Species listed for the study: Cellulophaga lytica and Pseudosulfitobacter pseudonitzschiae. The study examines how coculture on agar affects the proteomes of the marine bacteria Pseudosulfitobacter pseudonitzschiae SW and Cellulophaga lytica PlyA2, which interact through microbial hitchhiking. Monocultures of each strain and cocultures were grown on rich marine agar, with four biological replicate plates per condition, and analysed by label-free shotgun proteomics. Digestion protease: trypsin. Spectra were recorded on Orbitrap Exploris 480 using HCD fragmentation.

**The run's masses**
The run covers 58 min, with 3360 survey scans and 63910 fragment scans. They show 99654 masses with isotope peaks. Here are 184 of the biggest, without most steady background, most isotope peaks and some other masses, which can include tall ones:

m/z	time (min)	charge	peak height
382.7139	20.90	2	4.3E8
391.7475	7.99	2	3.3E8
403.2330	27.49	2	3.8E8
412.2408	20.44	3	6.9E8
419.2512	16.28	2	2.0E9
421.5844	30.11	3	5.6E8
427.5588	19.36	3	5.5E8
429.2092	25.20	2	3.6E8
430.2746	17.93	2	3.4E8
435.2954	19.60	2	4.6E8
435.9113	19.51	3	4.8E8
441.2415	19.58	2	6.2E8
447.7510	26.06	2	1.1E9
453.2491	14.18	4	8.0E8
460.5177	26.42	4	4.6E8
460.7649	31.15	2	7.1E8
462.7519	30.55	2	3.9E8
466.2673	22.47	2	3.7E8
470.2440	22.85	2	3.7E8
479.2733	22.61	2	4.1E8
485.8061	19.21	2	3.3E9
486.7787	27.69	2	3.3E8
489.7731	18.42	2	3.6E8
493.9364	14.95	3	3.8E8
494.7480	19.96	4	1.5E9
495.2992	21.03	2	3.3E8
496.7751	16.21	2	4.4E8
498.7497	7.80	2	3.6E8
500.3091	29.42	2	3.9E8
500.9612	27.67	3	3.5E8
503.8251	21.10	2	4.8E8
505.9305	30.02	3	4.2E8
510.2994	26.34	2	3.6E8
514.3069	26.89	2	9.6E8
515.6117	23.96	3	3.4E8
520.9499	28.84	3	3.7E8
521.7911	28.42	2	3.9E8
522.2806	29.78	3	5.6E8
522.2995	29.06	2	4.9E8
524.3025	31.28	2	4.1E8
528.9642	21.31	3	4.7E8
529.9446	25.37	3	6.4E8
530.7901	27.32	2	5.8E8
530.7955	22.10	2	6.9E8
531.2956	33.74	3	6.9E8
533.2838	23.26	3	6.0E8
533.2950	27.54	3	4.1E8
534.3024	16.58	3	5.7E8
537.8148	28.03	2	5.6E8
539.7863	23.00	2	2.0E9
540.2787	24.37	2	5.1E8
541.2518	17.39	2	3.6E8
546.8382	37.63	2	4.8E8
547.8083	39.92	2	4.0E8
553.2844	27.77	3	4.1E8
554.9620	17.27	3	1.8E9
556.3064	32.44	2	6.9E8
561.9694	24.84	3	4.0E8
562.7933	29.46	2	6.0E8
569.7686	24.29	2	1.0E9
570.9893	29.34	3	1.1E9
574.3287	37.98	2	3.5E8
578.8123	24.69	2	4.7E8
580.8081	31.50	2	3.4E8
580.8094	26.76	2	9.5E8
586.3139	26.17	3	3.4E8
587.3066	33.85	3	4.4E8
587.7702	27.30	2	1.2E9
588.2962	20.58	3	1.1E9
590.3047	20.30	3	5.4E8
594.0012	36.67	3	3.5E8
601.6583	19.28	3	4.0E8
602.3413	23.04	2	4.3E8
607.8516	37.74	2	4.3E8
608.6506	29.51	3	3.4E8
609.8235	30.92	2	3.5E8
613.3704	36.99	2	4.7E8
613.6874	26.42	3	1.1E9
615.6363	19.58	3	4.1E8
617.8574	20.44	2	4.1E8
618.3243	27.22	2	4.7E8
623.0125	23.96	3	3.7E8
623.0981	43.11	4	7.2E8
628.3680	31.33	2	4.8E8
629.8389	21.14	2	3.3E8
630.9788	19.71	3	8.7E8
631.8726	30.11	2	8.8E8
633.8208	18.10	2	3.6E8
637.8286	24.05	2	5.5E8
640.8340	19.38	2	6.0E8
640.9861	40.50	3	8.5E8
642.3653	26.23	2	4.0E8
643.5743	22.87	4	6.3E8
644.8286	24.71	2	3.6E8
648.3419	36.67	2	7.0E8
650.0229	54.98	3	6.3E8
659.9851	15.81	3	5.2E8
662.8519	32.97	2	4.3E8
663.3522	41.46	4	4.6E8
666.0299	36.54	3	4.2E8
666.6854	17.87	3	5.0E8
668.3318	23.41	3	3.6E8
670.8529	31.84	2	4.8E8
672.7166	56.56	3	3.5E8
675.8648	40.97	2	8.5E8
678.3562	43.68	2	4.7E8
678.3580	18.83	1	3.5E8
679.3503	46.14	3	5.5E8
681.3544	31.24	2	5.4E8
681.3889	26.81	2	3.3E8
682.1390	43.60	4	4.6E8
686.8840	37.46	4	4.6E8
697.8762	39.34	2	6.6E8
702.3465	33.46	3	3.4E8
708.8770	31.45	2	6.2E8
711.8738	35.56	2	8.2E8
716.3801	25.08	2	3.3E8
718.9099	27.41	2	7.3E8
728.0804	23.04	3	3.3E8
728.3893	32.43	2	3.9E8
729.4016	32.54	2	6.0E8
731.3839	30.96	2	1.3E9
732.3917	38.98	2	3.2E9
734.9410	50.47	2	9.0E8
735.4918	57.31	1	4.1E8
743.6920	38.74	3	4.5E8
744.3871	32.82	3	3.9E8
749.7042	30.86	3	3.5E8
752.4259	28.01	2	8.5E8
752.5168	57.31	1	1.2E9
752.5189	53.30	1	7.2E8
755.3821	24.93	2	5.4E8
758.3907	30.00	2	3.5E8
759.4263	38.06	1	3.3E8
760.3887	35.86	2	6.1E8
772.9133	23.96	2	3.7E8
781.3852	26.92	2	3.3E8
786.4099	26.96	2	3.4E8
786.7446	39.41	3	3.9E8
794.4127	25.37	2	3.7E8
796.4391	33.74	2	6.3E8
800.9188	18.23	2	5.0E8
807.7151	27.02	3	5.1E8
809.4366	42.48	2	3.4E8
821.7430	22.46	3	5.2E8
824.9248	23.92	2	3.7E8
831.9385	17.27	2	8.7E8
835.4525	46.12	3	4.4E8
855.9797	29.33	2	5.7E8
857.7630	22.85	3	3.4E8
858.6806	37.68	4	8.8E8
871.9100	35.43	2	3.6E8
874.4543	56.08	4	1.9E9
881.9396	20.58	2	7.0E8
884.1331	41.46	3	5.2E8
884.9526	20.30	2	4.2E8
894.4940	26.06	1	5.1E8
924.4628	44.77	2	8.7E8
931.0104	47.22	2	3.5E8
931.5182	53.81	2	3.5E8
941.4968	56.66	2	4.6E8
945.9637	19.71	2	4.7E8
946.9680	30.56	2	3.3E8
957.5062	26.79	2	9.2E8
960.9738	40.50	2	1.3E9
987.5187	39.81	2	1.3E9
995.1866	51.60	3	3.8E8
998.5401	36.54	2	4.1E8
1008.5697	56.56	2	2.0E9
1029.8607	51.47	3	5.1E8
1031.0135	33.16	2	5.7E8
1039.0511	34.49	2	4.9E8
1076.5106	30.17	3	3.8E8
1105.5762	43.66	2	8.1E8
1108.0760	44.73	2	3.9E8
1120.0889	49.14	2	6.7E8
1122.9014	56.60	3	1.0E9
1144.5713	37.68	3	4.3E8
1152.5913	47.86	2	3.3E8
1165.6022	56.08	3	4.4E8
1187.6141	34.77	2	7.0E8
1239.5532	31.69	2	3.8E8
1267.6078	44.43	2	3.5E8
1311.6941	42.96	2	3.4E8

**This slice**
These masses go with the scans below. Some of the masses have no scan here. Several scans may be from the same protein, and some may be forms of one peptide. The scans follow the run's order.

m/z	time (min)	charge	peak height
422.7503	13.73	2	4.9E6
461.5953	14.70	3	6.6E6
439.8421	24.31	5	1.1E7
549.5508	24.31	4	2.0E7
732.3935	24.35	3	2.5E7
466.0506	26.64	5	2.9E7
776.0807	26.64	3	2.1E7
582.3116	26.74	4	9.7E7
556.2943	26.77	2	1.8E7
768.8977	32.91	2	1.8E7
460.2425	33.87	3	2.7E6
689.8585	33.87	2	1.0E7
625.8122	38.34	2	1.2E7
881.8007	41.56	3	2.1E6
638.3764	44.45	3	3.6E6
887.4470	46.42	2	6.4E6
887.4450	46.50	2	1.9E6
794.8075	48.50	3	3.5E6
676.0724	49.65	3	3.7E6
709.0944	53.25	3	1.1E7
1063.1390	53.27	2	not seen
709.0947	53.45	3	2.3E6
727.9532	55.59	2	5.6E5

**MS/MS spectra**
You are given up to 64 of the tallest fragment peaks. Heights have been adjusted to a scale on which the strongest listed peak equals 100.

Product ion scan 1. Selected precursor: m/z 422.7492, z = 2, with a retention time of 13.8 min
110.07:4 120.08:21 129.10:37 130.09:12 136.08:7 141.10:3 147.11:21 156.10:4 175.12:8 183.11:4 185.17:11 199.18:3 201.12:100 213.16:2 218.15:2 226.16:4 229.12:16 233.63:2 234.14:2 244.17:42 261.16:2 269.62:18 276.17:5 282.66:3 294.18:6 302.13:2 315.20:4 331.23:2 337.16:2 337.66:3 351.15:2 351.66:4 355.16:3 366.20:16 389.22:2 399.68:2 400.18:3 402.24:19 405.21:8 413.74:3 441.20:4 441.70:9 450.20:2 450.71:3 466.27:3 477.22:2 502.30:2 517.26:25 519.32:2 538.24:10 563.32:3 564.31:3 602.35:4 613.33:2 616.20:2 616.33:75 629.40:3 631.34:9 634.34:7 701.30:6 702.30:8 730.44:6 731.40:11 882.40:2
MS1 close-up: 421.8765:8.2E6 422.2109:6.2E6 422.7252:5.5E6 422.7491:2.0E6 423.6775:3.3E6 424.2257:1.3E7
Ions assigned: y1 at 147.11, y2 at 218.15, y3 at 331.23, y6 at 629.40, y6++ at 315.20, y7 at 730.44, y1-H2O at 129.10, y1-NH3 at 130.09, y2-NH3 at 201.12, precursor-H2O++ at 413.74
Call: NTNALLAK
Match confidence: moderate, 65%
Alternative assignments: none found
Protein: Lipoprotein (Celly_0023, F0RFB6), if the peptide is right
Probably mixed in: HREDYPTAFK (3+, m/z 421.88): y2 at 294.18, y4 at 466.27, b4 at 538.24, y5 at 563.32, b5 at 701.30

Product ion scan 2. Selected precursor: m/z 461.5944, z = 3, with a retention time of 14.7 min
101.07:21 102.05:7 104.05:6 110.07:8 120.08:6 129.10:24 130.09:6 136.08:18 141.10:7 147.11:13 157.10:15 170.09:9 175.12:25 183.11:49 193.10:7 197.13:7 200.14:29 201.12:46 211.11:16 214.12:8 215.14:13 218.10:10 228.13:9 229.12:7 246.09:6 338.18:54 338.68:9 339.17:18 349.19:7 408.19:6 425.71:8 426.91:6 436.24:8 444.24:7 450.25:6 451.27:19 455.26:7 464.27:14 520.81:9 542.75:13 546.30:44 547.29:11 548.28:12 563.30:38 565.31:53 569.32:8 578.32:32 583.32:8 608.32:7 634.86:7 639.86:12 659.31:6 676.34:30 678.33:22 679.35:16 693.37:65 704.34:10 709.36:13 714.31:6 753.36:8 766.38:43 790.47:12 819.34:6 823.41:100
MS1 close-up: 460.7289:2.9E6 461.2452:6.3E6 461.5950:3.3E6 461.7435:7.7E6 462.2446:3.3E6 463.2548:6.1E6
Ions assigned: y1 at 147.11, y7 at 790.47, y8++ at 464.27, y9++ at 520.81, y10++ at 578.32, y11++ at 634.86, b2 at 228.13, b10++ at 583.32, y1-H2O at 129.10, y1-NH3 at 130.09, y2-NH3 at 201.12, y8-H2O++ at 455.26, y10-H2O++ at 569.32, b2-NH3 at 211.11, b6-H2O at 676.34, b6-NH3++ at 339.17, a2 at 200.14, imm(E) at 102.05, imm(H) at 110.07
Call: NIDIHTTKELAK
Match confidence: very strong, 99%
Alternative assignments: none found
Protein: Lipoprotein (Celly_0023, F0RFB6)

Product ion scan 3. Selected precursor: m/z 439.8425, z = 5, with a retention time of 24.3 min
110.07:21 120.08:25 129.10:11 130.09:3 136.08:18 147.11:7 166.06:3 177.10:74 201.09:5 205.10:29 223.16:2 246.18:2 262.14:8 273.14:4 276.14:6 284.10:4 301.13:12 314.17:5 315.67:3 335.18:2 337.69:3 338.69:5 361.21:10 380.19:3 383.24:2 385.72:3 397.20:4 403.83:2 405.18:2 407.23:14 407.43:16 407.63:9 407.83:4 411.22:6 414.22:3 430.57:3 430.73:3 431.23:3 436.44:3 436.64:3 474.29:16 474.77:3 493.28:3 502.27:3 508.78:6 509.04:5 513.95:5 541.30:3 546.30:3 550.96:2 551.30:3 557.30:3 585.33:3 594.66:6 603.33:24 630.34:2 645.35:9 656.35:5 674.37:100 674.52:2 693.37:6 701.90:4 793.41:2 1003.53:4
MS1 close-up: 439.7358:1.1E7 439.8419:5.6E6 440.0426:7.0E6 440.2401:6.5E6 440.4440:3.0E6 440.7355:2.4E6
Ions assigned: y1 at 147.11, y2 at 246.18, y3 at 383.24, y4 at 546.30, y5 at 693.37, y8 at 1003.53, y8++ at 502.27, y8+++ at 335.18, y12++ at 701.90, y13+++ at 513.95, y15+++ at 594.66, y17^5 at 407.23, b2 at 301.13, b3 at 414.22, b5 at 656.35, b6 at 793.41, b6++ at 397.20, b11++ at 645.35, b11+++ at 430.57, y1-H2O at 129.10, y1-NH3 at 130.09, a2 at 273.14, precursor-NH3^5 at 436.44, internal LEH at 380.19, internal HLLE at 493.28, imm(H) at 110.07, imm(F) at 120.08, imm(Y) at 136.08, y17^5 13C at 407.43, y17^5 13C2 at 407.63, y17^5 13C3 at 407.83, precursor-NH3^5 13C at 436.64
Call: YHLLEHIGTKPNVFYHVK
Match confidence: very strong, 99%
Alternative assignments: none found
Protein: 4Fe-4S ferredoxin iron-sulfur binding domain-containing protein (Celly_1857, F0RCI3)

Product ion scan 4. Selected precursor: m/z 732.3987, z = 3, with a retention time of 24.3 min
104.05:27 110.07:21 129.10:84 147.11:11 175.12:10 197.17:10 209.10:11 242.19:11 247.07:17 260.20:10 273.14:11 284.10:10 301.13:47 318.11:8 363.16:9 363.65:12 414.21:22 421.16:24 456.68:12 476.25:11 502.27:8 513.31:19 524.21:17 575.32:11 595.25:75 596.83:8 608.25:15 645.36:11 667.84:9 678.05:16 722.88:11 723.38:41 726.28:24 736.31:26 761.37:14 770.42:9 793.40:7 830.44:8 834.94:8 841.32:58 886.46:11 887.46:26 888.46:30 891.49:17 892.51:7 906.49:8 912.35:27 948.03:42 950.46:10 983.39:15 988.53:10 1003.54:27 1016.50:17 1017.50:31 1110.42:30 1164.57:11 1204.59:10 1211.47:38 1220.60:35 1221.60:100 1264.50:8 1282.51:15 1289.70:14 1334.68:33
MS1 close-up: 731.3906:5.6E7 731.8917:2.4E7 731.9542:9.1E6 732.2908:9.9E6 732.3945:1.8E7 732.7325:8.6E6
Same neutral mass as scan 3, in a different charge state and at about the same time. Recurring here: that scan's b2, b3, b6, b11++, y1, y8 and y8++.
Ions assigned: y1 at 147.11, y8 at 1003.54, y8++ at 502.27, y13++ at 770.42, y14++ at 834.94, y15++ at 891.49, y16++ at 948.03, y17+++ at 678.05, b2 at 301.13, b3 at 414.21, b6 at 793.40, b7 at 906.49, b10++ at 596.83, b11 at 1289.70, b11++ at 645.36, y1-H2O at 129.10, a2 at 273.14, imm(H) at 110.07
Call: YHLLEHIGTKPNVFYHVK
Match confidence: very strong, 99%
Alternative assignments: none found
Protein: 4Fe-4S ferredoxin iron-sulfur binding domain-containing protein (Celly_1857, F0RCI3)

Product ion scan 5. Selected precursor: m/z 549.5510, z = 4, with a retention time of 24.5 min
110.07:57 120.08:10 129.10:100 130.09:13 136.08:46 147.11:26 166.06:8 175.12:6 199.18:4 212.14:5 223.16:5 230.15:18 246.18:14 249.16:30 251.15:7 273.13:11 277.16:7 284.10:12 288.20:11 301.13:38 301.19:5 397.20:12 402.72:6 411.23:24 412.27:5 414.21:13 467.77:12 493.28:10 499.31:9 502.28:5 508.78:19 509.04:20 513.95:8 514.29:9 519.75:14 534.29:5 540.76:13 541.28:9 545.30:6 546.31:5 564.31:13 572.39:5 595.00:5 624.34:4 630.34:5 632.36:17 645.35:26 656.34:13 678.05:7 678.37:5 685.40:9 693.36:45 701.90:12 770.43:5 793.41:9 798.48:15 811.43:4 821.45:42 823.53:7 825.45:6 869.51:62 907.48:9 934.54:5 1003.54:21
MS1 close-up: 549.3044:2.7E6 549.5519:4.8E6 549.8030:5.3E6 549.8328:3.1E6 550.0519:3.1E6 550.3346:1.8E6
The same neutral mass as scan 4, in a different charge state and at about the same time. Shared peaks include that scan's b3, b6, b11++, y1, y8, y8++, y13++ and y17+++.
Ions assigned: y1 at 147.11, y2 at 246.18, y4 at 546.31, y8 at 1003.54, y8++ at 502.28, y12++ at 701.90, y13++ at 770.43, y13+++ at 513.95, y16+++ at 632.36, y17+++ at 678.05, y17++++ at 508.78, b2 at 301.13, b3 at 414.21, b5 at 656.34, b6 at 793.41, b6++ at 397.20, b11++ at 645.35, b14++ at 825.45, y1-H2O at 129.10, y1-NH3 at 130.09, a2 at 273.13, precursor-NH3++++ at 545.30, internal TK-H2O at 212.14, internal HL-CO at 223.16, internal TK at 230.15, internal HL at 251.15, internal HLLE at 493.28, imm(H) at 110.07, imm(F) at 120.08, imm(Y) at 136.08, y17++++ 13C at 509.04, y13+++ 13C at 514.29
Call: YHLLEHIGTKPNVFYHVK
Match confidence: very strong, 99%
Alternative assignments: none found
Protein: 4Fe-4S ferredoxin iron-sulfur binding domain-containing protein (Celly_1857, F0RCI3)

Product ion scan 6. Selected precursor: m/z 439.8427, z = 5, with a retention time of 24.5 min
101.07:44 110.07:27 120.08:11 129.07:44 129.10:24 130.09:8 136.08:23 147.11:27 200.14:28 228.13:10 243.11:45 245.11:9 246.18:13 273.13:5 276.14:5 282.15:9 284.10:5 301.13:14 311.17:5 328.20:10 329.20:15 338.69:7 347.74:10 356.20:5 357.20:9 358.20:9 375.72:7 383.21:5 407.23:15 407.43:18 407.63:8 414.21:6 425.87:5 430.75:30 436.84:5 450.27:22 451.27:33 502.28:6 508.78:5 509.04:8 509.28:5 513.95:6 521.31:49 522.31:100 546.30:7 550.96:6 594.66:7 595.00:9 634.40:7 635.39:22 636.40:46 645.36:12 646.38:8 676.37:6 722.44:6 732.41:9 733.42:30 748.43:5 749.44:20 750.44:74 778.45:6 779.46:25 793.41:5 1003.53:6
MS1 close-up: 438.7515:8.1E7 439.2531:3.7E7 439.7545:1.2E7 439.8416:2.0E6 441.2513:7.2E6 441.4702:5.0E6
Same precursor as scan 3 and at about the same time. Shared peaks include that scan's y1, y2, y4, y8, y8++, y13+++, y15+++ and y17^5.
Ions assigned: y1 at 147.11, y2 at 246.18, y4 at 546.30, y8 at 1003.53, y8++ at 502.28, y13+++ at 513.95, y15+++ at 594.66, y15^5 at 357.20, y17^5 at 407.23, b2 at 301.13, b3 at 414.21, b6 at 793.41, b11++ at 645.36, y1-H2O at 129.10, y1-NH3 at 130.09, b4-H2O at 509.28, a2 at 273.13, imm(H) at 110.07, imm(F) at 120.08, imm(Y) at 136.08, y17^5 13C at 407.43, y17^5 13C2 at 407.63, y15+++ 13C at 595.00
Call: YHLLEHIGTKPNVFYHVK
Match confidence: strong, 95%
Alternative assignments: none found
Protein: 4Fe-4S ferredoxin iron-sulfur binding domain-containing protein (Celly_1857, F0RCI3)

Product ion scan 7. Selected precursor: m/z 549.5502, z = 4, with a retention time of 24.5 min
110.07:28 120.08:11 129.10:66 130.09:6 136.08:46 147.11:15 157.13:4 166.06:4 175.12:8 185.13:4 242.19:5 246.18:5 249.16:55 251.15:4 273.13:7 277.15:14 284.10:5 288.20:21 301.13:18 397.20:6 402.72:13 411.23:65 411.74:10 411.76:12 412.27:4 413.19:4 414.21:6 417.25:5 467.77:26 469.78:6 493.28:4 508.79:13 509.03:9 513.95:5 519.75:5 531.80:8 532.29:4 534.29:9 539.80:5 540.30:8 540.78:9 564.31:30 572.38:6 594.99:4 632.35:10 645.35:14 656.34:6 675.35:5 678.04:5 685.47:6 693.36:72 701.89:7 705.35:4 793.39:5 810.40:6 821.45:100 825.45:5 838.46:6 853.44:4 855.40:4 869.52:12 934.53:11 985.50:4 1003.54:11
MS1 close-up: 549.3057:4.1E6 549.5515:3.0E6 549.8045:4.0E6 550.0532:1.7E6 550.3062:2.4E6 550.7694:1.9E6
The same neutral mass as scan 4, in a different charge state and at about the same time. Recurring here: that scan's b2, b3, b6, b11++, y1, y8 and y17+++.
Ions assigned: y1 at 147.11, y2 at 246.18, y8 at 1003.54, y12++ at 701.89, y13+++ at 513.95, y16+++ at 632.35, y17+++ at 678.04, y17++++ at 508.79, b2 at 301.13, b3 at 414.21, b5 at 656.34, b6 at 793.39, b6++ at 397.20, b11++ at 645.35, b14++ at 825.45, y1-H2O at 129.10, y1-NH3 at 130.09, b12-H2O++ at 693.36, a2 at 273.13, internal HLLE at 493.28, imm(H) at 110.07, imm(F) at 120.08, imm(Y) at 136.08, y17++++ 13C at 509.03
Call: YHLLEHIGTKPNVFYHVK
Match confidence: very strong, 99%
Alternative assignments: none found
Protein: 4Fe-4S ferredoxin iron-sulfur binding domain-containing protein (Celly_1857, F0RCI3)

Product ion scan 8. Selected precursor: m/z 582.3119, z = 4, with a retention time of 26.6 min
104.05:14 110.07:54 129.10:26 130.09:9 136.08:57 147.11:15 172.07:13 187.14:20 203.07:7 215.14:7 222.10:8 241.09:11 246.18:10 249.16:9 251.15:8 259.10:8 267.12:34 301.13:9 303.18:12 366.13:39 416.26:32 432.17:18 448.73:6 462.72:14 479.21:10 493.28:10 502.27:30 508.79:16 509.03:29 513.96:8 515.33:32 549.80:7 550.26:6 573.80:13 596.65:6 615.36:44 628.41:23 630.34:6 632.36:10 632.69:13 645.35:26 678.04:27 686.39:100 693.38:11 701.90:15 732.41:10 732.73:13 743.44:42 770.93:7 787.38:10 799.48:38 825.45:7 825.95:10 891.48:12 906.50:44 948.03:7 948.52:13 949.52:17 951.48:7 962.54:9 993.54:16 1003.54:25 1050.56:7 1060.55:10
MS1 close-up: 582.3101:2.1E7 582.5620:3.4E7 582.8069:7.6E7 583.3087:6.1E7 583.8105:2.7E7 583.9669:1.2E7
Relative to scan 6, this peptide measures about 131.04 Da heavier. Recurring here: that scan's y1, y2, y8, y8++ and y13+++. Moved by the same mass: that scan's b2 to 432.17 (b3 here).
Ions assigned: y1 at 147.11, y2 at 246.18, y5 at 693.38, y8 at 1003.54, y8++ at 502.27, y11++ at 645.35, y12++ at 701.90, y13+++ at 513.96, y15++ at 891.48, y16++ at 948.03, y16+++ at 632.36, y17+++ at 678.04, y17++++ at 508.79, y18+++ at 732.41, b3 at 432.17, b6 at 787.38, b7++ at 462.72, y1-H2O at 129.10, y1-NH3 at 130.09, y14-H2O++ at 825.95, a2 at 267.12, internal HLLE at 493.28, imm(M) at 104.05, imm(H) at 110.07, imm(Y) at 136.08, y17++++ 13C at 509.03, y16++ 13C at 948.52
Call: MYHLLEHIGTKPNVFYHVK
Match confidence: very strong, 99%
Alternative assignments: none found
Protein: 4Fe-4S ferredoxin iron-sulfur binding domain-containing protein (Celly_1857, F0RCI3)

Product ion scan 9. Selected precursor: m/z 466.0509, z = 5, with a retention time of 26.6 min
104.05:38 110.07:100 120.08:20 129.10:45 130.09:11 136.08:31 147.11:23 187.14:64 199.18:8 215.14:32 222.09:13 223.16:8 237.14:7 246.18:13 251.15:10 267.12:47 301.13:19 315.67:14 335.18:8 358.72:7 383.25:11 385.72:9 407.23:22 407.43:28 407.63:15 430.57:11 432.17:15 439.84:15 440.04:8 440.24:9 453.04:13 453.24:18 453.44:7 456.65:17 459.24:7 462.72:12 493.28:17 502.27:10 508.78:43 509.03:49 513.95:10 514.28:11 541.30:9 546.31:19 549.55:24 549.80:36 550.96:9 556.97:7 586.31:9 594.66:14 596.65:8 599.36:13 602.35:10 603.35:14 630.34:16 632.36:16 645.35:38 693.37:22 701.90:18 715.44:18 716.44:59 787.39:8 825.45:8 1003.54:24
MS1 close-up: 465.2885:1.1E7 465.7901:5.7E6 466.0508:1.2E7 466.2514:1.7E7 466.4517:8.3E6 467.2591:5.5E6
Same neutral mass as scan 8, in a different charge state and at about the same time. Shared peaks include that scan's y2, y5, y8, y8++, y11++, y12++, y13+++ and y16+++.
Ions assigned: y1 at 147.11, y2 at 246.18, y3 at 383.25, y4 at 546.31, y5 at 693.37, y8 at 1003.54, y8++ at 502.27, y8+++ at 335.18, y11++ at 645.35, y11+++ at 430.57, y12++ at 701.90, y13+++ at 513.95, y14+++ at 556.97, y15+++ at 594.66, y16+++ at 632.36, y17^5 at 407.23, y18^5 at 439.84, b3 at 432.17, b6 at 787.39, b7++ at 462.72, y1-H2O at 129.10, y1-NH3 at 130.09, a2 at 267.12, internal HL-CO at 223.16, internal HV at 237.14, internal HL at 251.15, internal YH at 301.13, internal HLLE at 493.28, imm(M) at 104.05, imm(H) at 110.07, imm(F) at 120.08, imm(Y) at 136.08, y17^5 13C at 407.43, y17^5 13C2 at 407.63, y18^5 13C at 440.04, y13+++ 13C at 514.28
Call: MYHLLEHIGTKPNVFYHVK
Match confidence: very strong, 99%
Alternative assignments: none found
Protein: 4Fe-4S ferredoxin iron-sulfur binding domain-containing protein (Celly_1857, F0RCI3)

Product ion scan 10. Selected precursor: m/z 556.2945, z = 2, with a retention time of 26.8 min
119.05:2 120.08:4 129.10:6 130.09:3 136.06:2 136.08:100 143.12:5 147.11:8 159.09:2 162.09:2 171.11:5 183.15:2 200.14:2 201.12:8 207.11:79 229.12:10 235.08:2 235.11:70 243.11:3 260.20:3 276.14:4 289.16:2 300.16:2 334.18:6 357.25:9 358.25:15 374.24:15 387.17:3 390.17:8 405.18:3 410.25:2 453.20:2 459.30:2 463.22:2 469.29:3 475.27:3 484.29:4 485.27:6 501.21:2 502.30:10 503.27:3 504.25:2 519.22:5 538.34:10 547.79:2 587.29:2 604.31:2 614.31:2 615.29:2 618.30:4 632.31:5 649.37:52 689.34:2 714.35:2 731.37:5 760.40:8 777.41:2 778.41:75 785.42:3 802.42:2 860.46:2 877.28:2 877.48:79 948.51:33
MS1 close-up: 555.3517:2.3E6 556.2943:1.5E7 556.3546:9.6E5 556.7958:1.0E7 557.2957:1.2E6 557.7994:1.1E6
Ions assigned: y1 at 147.11, y2 at 260.20, y3 at 374.24, y4 at 502.30, y5 at 649.37, y6 at 778.41, y7 at 877.48, y8 at 948.51, b2 at 235.11, b3 at 334.18, b4 at 463.22, y1-H2O at 129.10, y1-NH3 at 130.09, y4-H2O at 484.29, y4-NH3 at 485.27, y6-H2O at 760.40, a2 at 207.11, internal AV-CO at 143.12, internal AV at 171.11, internal VE-CO at 201.12, internal VE at 229.12, internal QN at 243.11, internal FQ at 276.14, internal AVE at 300.16, internal EFQ-H2O at 387.17, internal EFQ at 405.18, internal EFQN at 519.22, imm(F) at 120.08, imm(Y) at 136.08
Call: YAVEFQNIK
Match confidence: very strong, 99%
Alternative assignments: none found
Protein: Lipoprotein (Celly_0023, F0RFB6)

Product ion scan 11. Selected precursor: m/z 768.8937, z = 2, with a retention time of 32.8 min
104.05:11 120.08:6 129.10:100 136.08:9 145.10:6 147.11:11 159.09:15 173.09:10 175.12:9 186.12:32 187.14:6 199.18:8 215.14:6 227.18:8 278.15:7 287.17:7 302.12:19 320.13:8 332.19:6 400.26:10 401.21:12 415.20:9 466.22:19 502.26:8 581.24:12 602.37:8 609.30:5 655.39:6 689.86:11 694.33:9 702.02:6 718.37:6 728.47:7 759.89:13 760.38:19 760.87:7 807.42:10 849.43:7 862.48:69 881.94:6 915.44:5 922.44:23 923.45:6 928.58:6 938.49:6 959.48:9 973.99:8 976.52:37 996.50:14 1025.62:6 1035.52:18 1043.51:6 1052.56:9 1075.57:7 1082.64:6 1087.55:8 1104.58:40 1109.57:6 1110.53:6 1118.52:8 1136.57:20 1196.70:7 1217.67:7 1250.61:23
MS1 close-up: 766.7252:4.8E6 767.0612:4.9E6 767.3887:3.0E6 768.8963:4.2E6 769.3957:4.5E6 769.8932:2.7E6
Ions assigned: y1 at 147.11, y2 at 278.15, y4 at 466.22, y5 at 581.24, y6 at 694.33, y7 at 807.42, y8 at 922.44, y9 at 1035.52, y10 at 1136.57, y11 at 1250.61, y12++ at 689.86, y13++ at 718.37, b3 at 287.17, b4 at 401.21, b5 at 502.26, y1-H2O at 129.10, precursor-H2O++ at 759.89, precursor-NH3++ at 760.38, imm(M) at 104.05
Call: TGKNTIDLIDGMMK
Match confidence: very strong, 99%
Alternative assignments: none found
Protein: Lipoprotein (Celly_0023, F0RFB6)

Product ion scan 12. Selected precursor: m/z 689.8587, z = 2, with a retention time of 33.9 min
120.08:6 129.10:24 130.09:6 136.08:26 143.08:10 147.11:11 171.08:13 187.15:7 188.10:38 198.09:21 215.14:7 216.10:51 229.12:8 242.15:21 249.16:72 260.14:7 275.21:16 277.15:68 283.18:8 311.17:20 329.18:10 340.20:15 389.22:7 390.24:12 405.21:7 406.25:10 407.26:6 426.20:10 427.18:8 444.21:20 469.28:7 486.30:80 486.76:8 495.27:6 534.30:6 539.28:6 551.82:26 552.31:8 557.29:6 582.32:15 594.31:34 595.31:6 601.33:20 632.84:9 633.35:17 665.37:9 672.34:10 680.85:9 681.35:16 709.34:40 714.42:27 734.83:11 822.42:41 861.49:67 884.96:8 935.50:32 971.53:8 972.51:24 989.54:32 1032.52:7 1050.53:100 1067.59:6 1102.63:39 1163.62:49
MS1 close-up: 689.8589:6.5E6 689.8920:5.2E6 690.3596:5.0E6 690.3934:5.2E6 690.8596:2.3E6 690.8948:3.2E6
Ions assigned: y1 at 147.11, y2 at 275.21, y3 at 406.25, y5 at 594.31, y6 at 709.34, y7 at 822.42, y8 at 935.50, y9 at 1050.53, y10 at 1163.62, y10++ at 582.32, y11++ at 632.84, b2 at 216.10, b3 at 329.18, b4 at 444.21, b5 at 557.29, y1-H2O at 129.10, y1-NH3 at 130.09, y3-NH3 at 389.22, y9-H2O at 1032.52, b2-H2O at 198.09, b3-H2O at 311.17, b4-H2O at 426.20, b4-NH3 at 427.18, b5-H2O at 539.28, a2 at 188.10, precursor-H2O++ at 680.85, precursor-NH3++ at 681.35, internal TI-CO at 187.15, internal TI at 215.14, internal ID at 229.12, internal MK at 260.14
Call: NTIDLIDGMMKK
Match confidence: very strong, 99%
Alternative assignments: none found
Protein: Lipoprotein (Celly_0023, F0RFB6)
Probably mixed in: LYLQFLDPNKK (2+, m/z 689.89): b2 at 277.15, b3 at 390.24, y4 at 486.30, y5 at 601.33, b5 at 665.37, y6 at 714.42, y7 at 861.49, y8 at 989.54, y9 at 1102.63

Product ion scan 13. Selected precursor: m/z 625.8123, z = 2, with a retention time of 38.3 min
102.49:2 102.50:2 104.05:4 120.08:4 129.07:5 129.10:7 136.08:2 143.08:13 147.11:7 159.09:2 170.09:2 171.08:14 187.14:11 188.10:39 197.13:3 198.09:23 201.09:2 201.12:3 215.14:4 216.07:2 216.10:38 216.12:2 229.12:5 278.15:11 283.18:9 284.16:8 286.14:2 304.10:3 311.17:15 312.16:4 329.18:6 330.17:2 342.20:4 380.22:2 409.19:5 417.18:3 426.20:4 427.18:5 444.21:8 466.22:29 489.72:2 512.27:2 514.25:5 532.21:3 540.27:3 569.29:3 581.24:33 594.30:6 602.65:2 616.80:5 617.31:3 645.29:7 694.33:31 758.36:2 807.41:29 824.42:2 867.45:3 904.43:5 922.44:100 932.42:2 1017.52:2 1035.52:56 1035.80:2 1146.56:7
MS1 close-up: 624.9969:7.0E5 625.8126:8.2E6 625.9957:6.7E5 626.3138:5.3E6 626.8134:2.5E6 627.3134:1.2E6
Against scan 12, this peptide measures about 128.09 Da lighter. Recurring here: scan 12's b2, b3, b4 and y1. Moved by the same mass: that scan's y3 to 278.15 (y2 here), y5 to 466.22 (y4 here), y6 to 581.24 (y5 here), y7 to 694.33 (y6 here), y8 to 807.41 (y7 here).
Ions assigned: y1 at 147.11, y2 at 278.15, y3 at 409.19, y4 at 466.22, y5 at 581.24, y6 at 694.33, y7 at 807.41, y8 at 922.44, y9 at 1035.52, b2 at 216.10, b3 at 329.18, b4 at 444.21, y1-H2O at 129.10, y8-H2O at 904.43, y9-H2O at 1017.52, b2-H2O at 198.09, b3-H2O at 311.17, b3-NH3 at 312.16, b4-H2O at 426.20, b4-NH3 at 427.18, b5-NH3 at 540.27, b8-H2O at 824.42, a2 at 188.10, internal TI-CO at 187.14, internal TI-H2O at 197.13, internal ID-CO at 201.12, internal TI at 215.14, internal ID at 229.12, internal IDG at 286.14, internal DGM at 304.10, internal TID at 330.17, internal IDL at 342.20, internal IDGM at 417.18, imm(M) at 104.05
Call: NTIDLIDGMMK
Match confidence: very strong, 99%
Alternative assignments: none found
Protein: Lipoprotein (Celly_0023, F0RFB6)

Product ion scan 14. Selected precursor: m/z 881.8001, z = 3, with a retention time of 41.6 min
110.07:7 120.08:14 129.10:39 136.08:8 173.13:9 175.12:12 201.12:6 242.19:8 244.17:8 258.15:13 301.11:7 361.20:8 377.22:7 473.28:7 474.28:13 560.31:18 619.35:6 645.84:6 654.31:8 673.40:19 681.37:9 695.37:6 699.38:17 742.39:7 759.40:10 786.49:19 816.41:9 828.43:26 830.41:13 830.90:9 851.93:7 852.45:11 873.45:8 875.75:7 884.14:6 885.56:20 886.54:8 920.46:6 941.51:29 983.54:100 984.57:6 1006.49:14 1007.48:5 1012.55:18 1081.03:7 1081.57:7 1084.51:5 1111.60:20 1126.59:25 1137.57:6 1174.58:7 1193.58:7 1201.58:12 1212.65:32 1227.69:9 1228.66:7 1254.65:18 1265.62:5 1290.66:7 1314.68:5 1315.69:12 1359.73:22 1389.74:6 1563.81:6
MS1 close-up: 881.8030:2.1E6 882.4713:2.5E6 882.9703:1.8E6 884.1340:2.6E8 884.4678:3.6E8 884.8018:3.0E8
Ions assigned: y1 at 175.12, y5 at 699.38, y6 at 828.43, y7 at 941.51, y8 at 1012.55, y9 at 1126.59, y10 at 1254.65, y20++ at 1201.58, y21++ at 1265.62, b2 at 242.19, b6 at 742.39, b11 at 1290.66, b11++ at 645.84, b12 at 1389.74, b12++ at 695.37, b13++ at 759.40, b14++ at 816.41, b15++ at 851.93, y5-H2O at 681.37, imm(F) at 120.08, imm(Y) at 136.08
Call: LKELEEKEGYAVQNALETYFLR
Match confidence: very strong, 99%
Alternative assignments: none found
Protein: Lipoprotein (Celly_0023, F0RFB6)

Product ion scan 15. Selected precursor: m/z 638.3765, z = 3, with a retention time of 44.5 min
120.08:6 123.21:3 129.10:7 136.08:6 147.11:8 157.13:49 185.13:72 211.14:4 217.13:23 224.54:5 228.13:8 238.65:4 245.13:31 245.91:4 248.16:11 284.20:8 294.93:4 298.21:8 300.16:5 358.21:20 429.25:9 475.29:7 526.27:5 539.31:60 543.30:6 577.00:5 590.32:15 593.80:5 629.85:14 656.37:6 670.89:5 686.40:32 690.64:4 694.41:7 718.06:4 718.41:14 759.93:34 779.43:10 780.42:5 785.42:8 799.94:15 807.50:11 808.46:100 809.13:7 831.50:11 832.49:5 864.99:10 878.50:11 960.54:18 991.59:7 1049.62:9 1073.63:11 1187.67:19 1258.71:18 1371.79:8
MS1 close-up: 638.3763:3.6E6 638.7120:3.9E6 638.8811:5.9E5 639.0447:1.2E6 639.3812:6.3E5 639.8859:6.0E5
Ions assigned: y1 at 147.11, y2 at 248.16, y4 at 475.29, y5 at 590.32, y6 at 718.41, y7 at 831.50, y8 at 960.54, y9 at 1073.63, y10 at 1187.67, y11 at 1258.71, y11++ at 629.85, y12 at 1371.79, y12++ at 686.40, y13++ at 759.93, y14++ at 808.46, y14+++ at 539.31, y15++ at 864.99, b2 at 185.13, b3 at 298.21, y1-H2O at 129.10, y14-NH3++ at 799.94, a2 at 157.13, internal IP at 211.14, internal PF-CO at 217.13, internal NL at 228.13, internal PF at 245.13, internal IPF at 358.21, internal PFLA at 429.25, internal PFLAN at 543.30, imm(F) at 120.08
Call: AIIPFLANLELKDNITK
Match confidence: very strong, 99%
Alternative assignments: none found
Protein: Lipoprotein (Celly_0023, F0RFB6)

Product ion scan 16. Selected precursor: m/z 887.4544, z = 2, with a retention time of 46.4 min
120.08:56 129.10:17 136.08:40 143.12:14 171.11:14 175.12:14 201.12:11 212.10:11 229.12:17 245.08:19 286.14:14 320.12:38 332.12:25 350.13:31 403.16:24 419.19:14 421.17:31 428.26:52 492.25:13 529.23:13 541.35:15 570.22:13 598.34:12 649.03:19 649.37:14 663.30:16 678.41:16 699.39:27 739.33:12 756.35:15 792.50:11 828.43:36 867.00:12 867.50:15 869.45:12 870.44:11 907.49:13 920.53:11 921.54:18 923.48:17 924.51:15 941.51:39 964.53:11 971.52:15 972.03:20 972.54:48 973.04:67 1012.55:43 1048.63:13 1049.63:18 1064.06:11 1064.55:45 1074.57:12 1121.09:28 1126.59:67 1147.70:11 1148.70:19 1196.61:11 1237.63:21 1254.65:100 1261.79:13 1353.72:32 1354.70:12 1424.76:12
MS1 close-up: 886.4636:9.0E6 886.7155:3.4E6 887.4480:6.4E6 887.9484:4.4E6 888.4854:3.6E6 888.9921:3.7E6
Compared with scan 14, this peptide measures about 869.48 Da lighter. Shared peaks include that scan's y1, y5, y6, y7, y8, y9 and y10. Moved by the same mass: that scan's b11 to 421.17 (b4 here).
Ions assigned: y1 at 175.12, y4 at 598.34, y5 at 699.39, y6 at 828.43, y7 at 941.51, y8 at 1012.55, y9 at 1126.59, y10 at 1254.65, y11 at 1353.72, y12 at 1424.76, b3 at 350.13, b4 at 421.17, y10-NH3 at 1237.63, b3-H2O at 332.12, b4-H2O at 403.16, internal AV-CO at 143.12, internal AV at 171.11, imm(F) at 120.08, imm(Y) at 136.08
Call: EGYAVQNALETYFLR
Match confidence: strong, 90%
Alternative assignments: none found
Protein: Lipoprotein (Celly_0023, F0RFB6)

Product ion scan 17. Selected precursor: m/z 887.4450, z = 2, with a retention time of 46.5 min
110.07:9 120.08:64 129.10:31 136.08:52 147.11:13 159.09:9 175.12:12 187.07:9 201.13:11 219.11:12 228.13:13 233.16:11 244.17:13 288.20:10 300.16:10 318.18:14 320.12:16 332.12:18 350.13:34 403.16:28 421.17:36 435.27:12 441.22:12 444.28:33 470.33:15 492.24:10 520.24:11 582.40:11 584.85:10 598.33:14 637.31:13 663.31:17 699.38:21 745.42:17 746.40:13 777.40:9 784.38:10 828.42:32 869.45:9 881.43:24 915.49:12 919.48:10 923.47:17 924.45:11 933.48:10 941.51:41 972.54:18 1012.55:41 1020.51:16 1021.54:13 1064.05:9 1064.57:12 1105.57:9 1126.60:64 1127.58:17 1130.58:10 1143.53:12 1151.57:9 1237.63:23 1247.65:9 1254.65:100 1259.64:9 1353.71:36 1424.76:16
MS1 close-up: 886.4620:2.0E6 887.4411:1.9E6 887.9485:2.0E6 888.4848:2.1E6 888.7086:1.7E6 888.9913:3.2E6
Same precursor as scan 16 and at about the same time. The peaks in common include scan 16's y5, y6, y7, y8, y9, y10, y11 and y12.
Ions assigned: y1 at 175.12, y2 at 288.20, y3 at 435.27, y4 at 598.33, y5 at 699.38, y6 at 828.42, y7 at 941.51, y8 at 1012.55, y9 at 1126.60, y10 at 1254.65, y11 at 1353.71, y12 at 1424.76, b2 at 187.07, b3 at 350.13, b4 at 421.17, b5 at 520.24, y10-NH3 at 1237.63, b3-H2O at 332.12, b4-H2O at 403.16, internal VQ at 228.13, imm(F) at 120.08, imm(Y) at 136.08
Call: EGYAVQNALETYFLR
Match confidence: very strong, 99%
Alternative assignments: none found
Protein: Lipoprotein (Celly_0023, F0RFB6)

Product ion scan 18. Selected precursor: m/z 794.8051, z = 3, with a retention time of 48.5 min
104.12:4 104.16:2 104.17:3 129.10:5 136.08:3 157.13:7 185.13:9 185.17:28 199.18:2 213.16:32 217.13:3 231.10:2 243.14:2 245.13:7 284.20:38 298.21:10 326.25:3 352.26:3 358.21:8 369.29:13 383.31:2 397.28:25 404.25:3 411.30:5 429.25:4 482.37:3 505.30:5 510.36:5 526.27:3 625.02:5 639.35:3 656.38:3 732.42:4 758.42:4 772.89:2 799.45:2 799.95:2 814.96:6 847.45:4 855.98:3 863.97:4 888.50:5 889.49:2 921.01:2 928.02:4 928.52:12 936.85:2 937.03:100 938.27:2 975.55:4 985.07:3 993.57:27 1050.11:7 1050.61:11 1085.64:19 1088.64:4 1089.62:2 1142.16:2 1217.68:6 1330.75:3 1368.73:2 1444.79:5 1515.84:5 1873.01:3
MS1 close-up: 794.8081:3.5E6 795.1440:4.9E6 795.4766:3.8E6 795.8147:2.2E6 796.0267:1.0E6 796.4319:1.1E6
Ions assigned: y3 at 404.25, y4 at 505.30, y6 at 732.42, y7 at 847.45, y8 at 975.55, y9 at 1088.64, y10 at 1217.68, y11 at 1330.75, y12 at 1444.79, y13 at 1515.84, y13++ at 758.42, y14++ at 814.96, y15++ at 888.50, y16++ at 937.03, y17++ at 993.57, y18++ at 1050.11, y19++ at 1085.64, y20++ at 1142.16, b2 at 213.16, b3 at 284.20, b4 at 397.28, b5 at 510.36, y1-H2O at 129.10, y16-H2O++ at 928.02, y16-NH3++ at 928.52, y17-NH3++ at 985.07, a2 at 185.17, a4 at 369.29, a5 at 482.37, internal LA-CO at 157.13, internal LA at 185.13, internal PF-CO at 217.13, internal PF at 245.13, internal LAI at 298.21, internal IPF at 358.21, internal LAII at 411.30, internal PFLA at 429.25, internal PFLANL at 656.38, y18++ 13C at 1050.61
Call: VLAIIPFLANLELKDNITKEK
Match confidence: very strong, 99%
Alternative assignments: none found
Protein: Lipoprotein (Celly_0023, F0RFB6)

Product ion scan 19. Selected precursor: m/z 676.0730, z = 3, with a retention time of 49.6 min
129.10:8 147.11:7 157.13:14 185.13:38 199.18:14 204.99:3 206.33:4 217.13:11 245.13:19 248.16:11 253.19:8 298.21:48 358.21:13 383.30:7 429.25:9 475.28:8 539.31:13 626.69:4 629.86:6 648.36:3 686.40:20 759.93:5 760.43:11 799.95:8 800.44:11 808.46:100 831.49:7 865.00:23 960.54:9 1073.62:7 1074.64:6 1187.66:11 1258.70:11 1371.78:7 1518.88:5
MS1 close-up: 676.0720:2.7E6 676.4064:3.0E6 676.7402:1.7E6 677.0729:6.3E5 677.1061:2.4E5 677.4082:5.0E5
Relative to scan 15, this peptide measures about 113.09 Da heavier. Shared peaks include that scan's y10, y11, y11++, y12, y12++, y13++, y14++ and y15++. Shifted by that mass: that scan's b2 to 298.21 (b3 here).
Ions assigned: y1 at 147.11, y2 at 248.16, y4 at 475.28, y7 at 831.49, y8 at 960.54, y9 at 1073.62, y10 at 1187.66, y11 at 1258.70, y11++ at 629.86, y12 at 1371.78, y12++ at 686.40, y13++ at 759.93, y14++ at 808.46, y15++ at 865.00, b2 at 185.13, b3 at 298.21, y1-H2O at 129.10, y14-NH3++ at 799.95, a2 at 157.13, internal PF-CO at 217.13, internal PF at 245.13, internal IPF at 358.21, internal PFLA at 429.25, y14-NH3++ 13C at 800.44
Call: LAIIPFLANLELKDNITK
Match confidence: very strong, 99%
Alternative assignments: none found
Protein: Lipoprotein (Celly_0023, F0RFB6)

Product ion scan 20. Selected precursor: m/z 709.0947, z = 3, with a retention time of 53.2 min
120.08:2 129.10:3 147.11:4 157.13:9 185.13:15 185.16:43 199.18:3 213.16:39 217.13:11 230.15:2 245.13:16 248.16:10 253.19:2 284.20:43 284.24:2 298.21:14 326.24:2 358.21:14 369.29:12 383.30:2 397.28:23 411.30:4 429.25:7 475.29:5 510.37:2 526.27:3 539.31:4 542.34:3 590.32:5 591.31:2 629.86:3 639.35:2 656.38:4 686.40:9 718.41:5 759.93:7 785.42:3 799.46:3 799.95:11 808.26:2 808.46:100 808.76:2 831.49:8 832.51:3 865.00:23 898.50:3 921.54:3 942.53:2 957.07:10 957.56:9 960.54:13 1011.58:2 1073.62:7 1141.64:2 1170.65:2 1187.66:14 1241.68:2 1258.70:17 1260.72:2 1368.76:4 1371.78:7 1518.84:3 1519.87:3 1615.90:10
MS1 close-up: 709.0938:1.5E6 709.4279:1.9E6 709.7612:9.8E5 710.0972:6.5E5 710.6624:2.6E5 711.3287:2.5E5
Relative to scan 19, this peptide measures about 99.07 Da heavier. Shared peaks include scan 19's y10, y11, y11++, y12, y12++, y13++, y14++ and y15++. Moved by the same mass: that scan's b2 to 284.20 (b3 here), b3 to 397.28 (b4 here).
Ions assigned: y1 at 147.11, y2 at 248.16, y4 at 475.29, y5 at 590.32, y6 at 718.41, y7 at 831.49, y8 at 960.54, y9 at 1073.62, y10 at 1187.66, y11 at 1258.70, y11++ at 629.86, y12 at 1371.78, y12++ at 686.40, y13 at 1518.84, y13++ at 759.93, y14 at 1615.90, y14++ at 808.46, y15++ at 865.00, y16++ at 921.54, y17++ at 957.07, b2 at 213.16, b3 at 284.20, b4 at 397.28, b5 at 510.37, y1-H2O at 129.10, y2-H2O at 230.15, y8-H2O at 942.53, y10-NH3 at 1170.65, y11-NH3 at 1241.68, y14-H2O++ at 799.46, y14-NH3++ at 799.95, a2 at 185.16, a4 at 369.29, internal LA-CO at 157.13, internal LA at 185.13, internal PF-CO at 217.13, internal PF at 245.13, internal LAI at 298.21, internal IPF at 358.21, internal LAII at 411.30, internal PFLA at 429.25, internal PFLANL at 656.38, imm(F) at 120.08
Call: VLAIIPFLANLELKDNITK
Match confidence: very strong, 99%
Alternative assignments: none found
Protein: Lipoprotein (Celly_0023, F0RFB6)

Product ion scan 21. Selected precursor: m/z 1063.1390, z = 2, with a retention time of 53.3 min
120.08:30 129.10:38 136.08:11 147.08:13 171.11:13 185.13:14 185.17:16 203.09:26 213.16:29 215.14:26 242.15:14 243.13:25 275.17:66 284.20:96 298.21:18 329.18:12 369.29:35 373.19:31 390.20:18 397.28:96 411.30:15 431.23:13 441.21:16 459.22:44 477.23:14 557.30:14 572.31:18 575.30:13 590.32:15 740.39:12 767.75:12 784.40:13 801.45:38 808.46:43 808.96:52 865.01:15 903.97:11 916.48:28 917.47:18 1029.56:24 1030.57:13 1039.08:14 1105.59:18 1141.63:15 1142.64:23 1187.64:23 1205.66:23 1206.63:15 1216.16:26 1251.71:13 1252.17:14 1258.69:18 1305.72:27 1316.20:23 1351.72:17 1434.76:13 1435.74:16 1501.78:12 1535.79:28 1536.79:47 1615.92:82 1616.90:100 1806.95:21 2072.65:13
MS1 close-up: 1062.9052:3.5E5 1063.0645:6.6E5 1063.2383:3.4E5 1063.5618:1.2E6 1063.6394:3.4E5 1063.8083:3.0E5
Same neutral mass as scan 20, at another charge and at about the same time. The peaks in common include scan 20's b3, b4, y5, y10, y11, y14, y14++ and y15++.
Ions assigned: y5 at 590.32, y10 at 1187.64, y11 at 1258.69, y14 at 1615.92, y14++ at 808.46, y15++ at 865.01, b2 at 213.16, b3 at 284.20, b4 at 397.28, y1-H2O at 129.10, y5-H2O at 572.31, a2 at 185.17, a4 at 369.29, internal LAI at 298.21, internal NIT at 329.18, internal LAII at 411.30, imm(F) at 120.08, y14++ 13C at 808.96
Call: VLAIIPFLANLELKDNITK
Match confidence: strong, 90%
Alternative assignments: none found
Protein: Lipoprotein (Celly_0023, F0RFB6)

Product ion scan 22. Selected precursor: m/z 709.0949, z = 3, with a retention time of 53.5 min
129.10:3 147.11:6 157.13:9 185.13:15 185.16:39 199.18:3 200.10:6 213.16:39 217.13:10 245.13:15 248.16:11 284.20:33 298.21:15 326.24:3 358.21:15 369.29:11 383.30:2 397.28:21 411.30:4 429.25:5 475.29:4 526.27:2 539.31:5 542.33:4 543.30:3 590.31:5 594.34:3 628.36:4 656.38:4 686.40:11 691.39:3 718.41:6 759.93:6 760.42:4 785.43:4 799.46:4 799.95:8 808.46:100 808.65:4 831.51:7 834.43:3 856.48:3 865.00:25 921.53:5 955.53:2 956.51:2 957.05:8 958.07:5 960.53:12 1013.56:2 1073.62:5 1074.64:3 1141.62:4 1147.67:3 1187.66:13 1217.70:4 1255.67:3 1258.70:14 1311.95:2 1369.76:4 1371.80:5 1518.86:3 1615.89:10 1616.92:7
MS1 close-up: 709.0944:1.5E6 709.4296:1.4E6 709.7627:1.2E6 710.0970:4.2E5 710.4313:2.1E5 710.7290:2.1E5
The same neutral mass as scan 21, at another charge and at about the same time. The peaks in common include that scan's b3, b4, y5, y10, y11, y14, y14++ and y15++.
Ions assigned: y1 at 147.11, y2 at 248.16, y4 at 475.29, y5 at 590.31, y6 at 718.41, y7 at 831.51, y8 at 960.53, y9 at 1073.62, y10 at 1187.66, y10++ at 594.34, y11 at 1258.70, y12 at 1371.80, y12++ at 686.40, y13 at 1518.86, y13++ at 759.93, y14 at 1615.89, y14++ at 808.46, y15++ at 865.00, y16++ at 921.53, y17++ at 957.05, b2 at 213.16, b3 at 284.20, b4 at 397.28, y1-H2O at 129.10, y14-H2O++ at 799.46, y14-NH3++ at 799.95, y15-NH3++ at 856.48, a2 at 185.16, a4 at 369.29, internal LA-CO at 157.13, internal LA at 185.13, internal PF-CO at 217.13, internal PF at 245.13, internal LAI at 298.21, internal IPF at 358.21, internal LAII at 411.30, internal PFLA at 429.25, internal PFLAN at 543.30, internal PFLANL at 656.38
Call: VLAIIPFLANLELKDNITK
Match confidence: very strong, 99%
Alternative assignments: none found
Protein: Lipoprotein (Celly_0023, F0RFB6)

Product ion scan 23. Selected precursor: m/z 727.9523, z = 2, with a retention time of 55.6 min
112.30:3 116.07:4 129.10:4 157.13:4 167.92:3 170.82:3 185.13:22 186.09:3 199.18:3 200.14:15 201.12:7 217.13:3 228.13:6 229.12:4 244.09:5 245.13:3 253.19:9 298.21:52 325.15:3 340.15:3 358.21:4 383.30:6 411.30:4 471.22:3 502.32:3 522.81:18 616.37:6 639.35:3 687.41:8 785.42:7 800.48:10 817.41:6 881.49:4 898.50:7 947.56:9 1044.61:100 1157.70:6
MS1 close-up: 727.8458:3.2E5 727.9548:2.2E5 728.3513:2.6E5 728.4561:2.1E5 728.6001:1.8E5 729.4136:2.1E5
Relative to scan 19, this peptide measures about 571.31 Da lighter. The peaks in common include that scan's b2 and b3. Shifted by that mass, divided by the ion's charge: scan 19's y9 to 502.32 (y4 here), y10 to 616.37 (y5 here), y11 to 687.41 (y6 here), y12 to 800.48 (y7 here), y14++ to 522.81 (y9++ here).
Ions assigned: y4 at 502.32, y5 at 616.37, y6 at 687.41, y7 at 800.48, y8 at 947.56, y9 at 1044.61, y9++ at 522.81, y10 at 1157.70, b2 at 185.13, b3 at 298.21, b4 at 411.30, y1-H2O at 129.10, a2 at 157.13, a4 at 383.30, internal AN at 186.09, internal NL-CO at 200.14, internal PF-CO at 217.13, internal NL at 228.13, internal PF at 245.13, internal IPF at 358.21
Call: LAIIPFLANLELK
Match confidence: very strong, 99%
Alternative assignments: none found
Protein: Lipoprotein (Celly_0023, F0RFB6)

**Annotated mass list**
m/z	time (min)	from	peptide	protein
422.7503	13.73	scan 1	NTNALLAK (uncertain)	Lipoprotein (F0RFB6), if the peptide is right
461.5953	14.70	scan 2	NIDIHTTKELAK	Lipoprotein (F0RFB6)
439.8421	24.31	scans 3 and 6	YHLLEHIGTKPNVFYHVK	4Fe-4S ferredoxin iron-sulfur binding domain-containing protein (F0RCI3)
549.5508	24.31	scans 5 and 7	YHLLEHIGTKPNVFYHVK	4Fe-4S ferredoxin iron-sulfur binding domain-containing protein (F0RCI3)
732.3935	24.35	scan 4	YHLLEHIGTKPNVFYHVK	4Fe-4S ferredoxin iron-sulfur binding domain-containing protein (F0RCI3)
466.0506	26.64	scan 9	MYHLLEHIGTKPNVFYHVK	4Fe-4S ferredoxin iron-sulfur binding domain-containing protein (F0RCI3)
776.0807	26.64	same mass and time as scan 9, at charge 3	MYHLLEHIGTKPNVFYHVK	4Fe-4S ferredoxin iron-sulfur binding domain-containing protein (F0RCI3)
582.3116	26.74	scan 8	MYHLLEHIGTKPNVFYHVK	4Fe-4S ferredoxin iron-sulfur binding domain-containing protein (F0RCI3)
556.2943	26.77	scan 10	YAVEFQNIK	Lipoprotein (F0RFB6)
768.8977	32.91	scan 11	TGKNTIDLIDGMMK	Lipoprotein (F0RFB6)
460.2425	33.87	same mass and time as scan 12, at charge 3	NTIDLIDGMMKK	Lipoprotein (F0RFB6)
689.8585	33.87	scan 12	NTIDLIDGMMKK	Lipoprotein (F0RFB6)
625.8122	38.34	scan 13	NTIDLIDGMMK	Lipoprotein (F0RFB6)
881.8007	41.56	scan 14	LKELEEKEGYAVQNALETYFLR	Lipoprotein (F0RFB6)
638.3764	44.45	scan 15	AIIPFLANLELKDNITK	Lipoprotein (F0RFB6)
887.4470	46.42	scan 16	EGYAVQNALETYFLR	Lipoprotein (F0RFB6)
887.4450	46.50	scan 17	EGYAVQNALETYFLR	Lipoprotein (F0RFB6)
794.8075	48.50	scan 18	VLAIIPFLANLELKDNITKEK	Lipoprotein (F0RFB6)
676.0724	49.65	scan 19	LAIIPFLANLELKDNITK	Lipoprotein (F0RFB6)
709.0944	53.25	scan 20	VLAIIPFLANLELKDNITK	Lipoprotein (F0RFB6)
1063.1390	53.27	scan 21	VLAIIPFLANLELKDNITK	Lipoprotein (F0RFB6)
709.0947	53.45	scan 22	VLAIIPFLANLELKDNITK	Lipoprotein (F0RFB6)
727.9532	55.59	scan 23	LAIIPFLANLELK	Lipoprotein (F0RFB6)

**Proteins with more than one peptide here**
- Scans 2, 10, 11, 12, 13, 14, 15, 16, 17, 18, 19, 20, 21, 22 and 23: 12 peptides of Lipoprotein (Celly_0023, F0RFB6). These scans cover residues 37-79, 86-94, 109-120 and 185-199 of its 217 residues. Scan 1 may belong here too.
- Scans 3, 4, 5, 6, 7, 8 and 9: 2 peptides of 4Fe-4S ferredoxin iron-sulfur binding domain-containing protein (Celly_1857, F0RCI3). These scans cover residues 1016-1034 of its 1041 residues.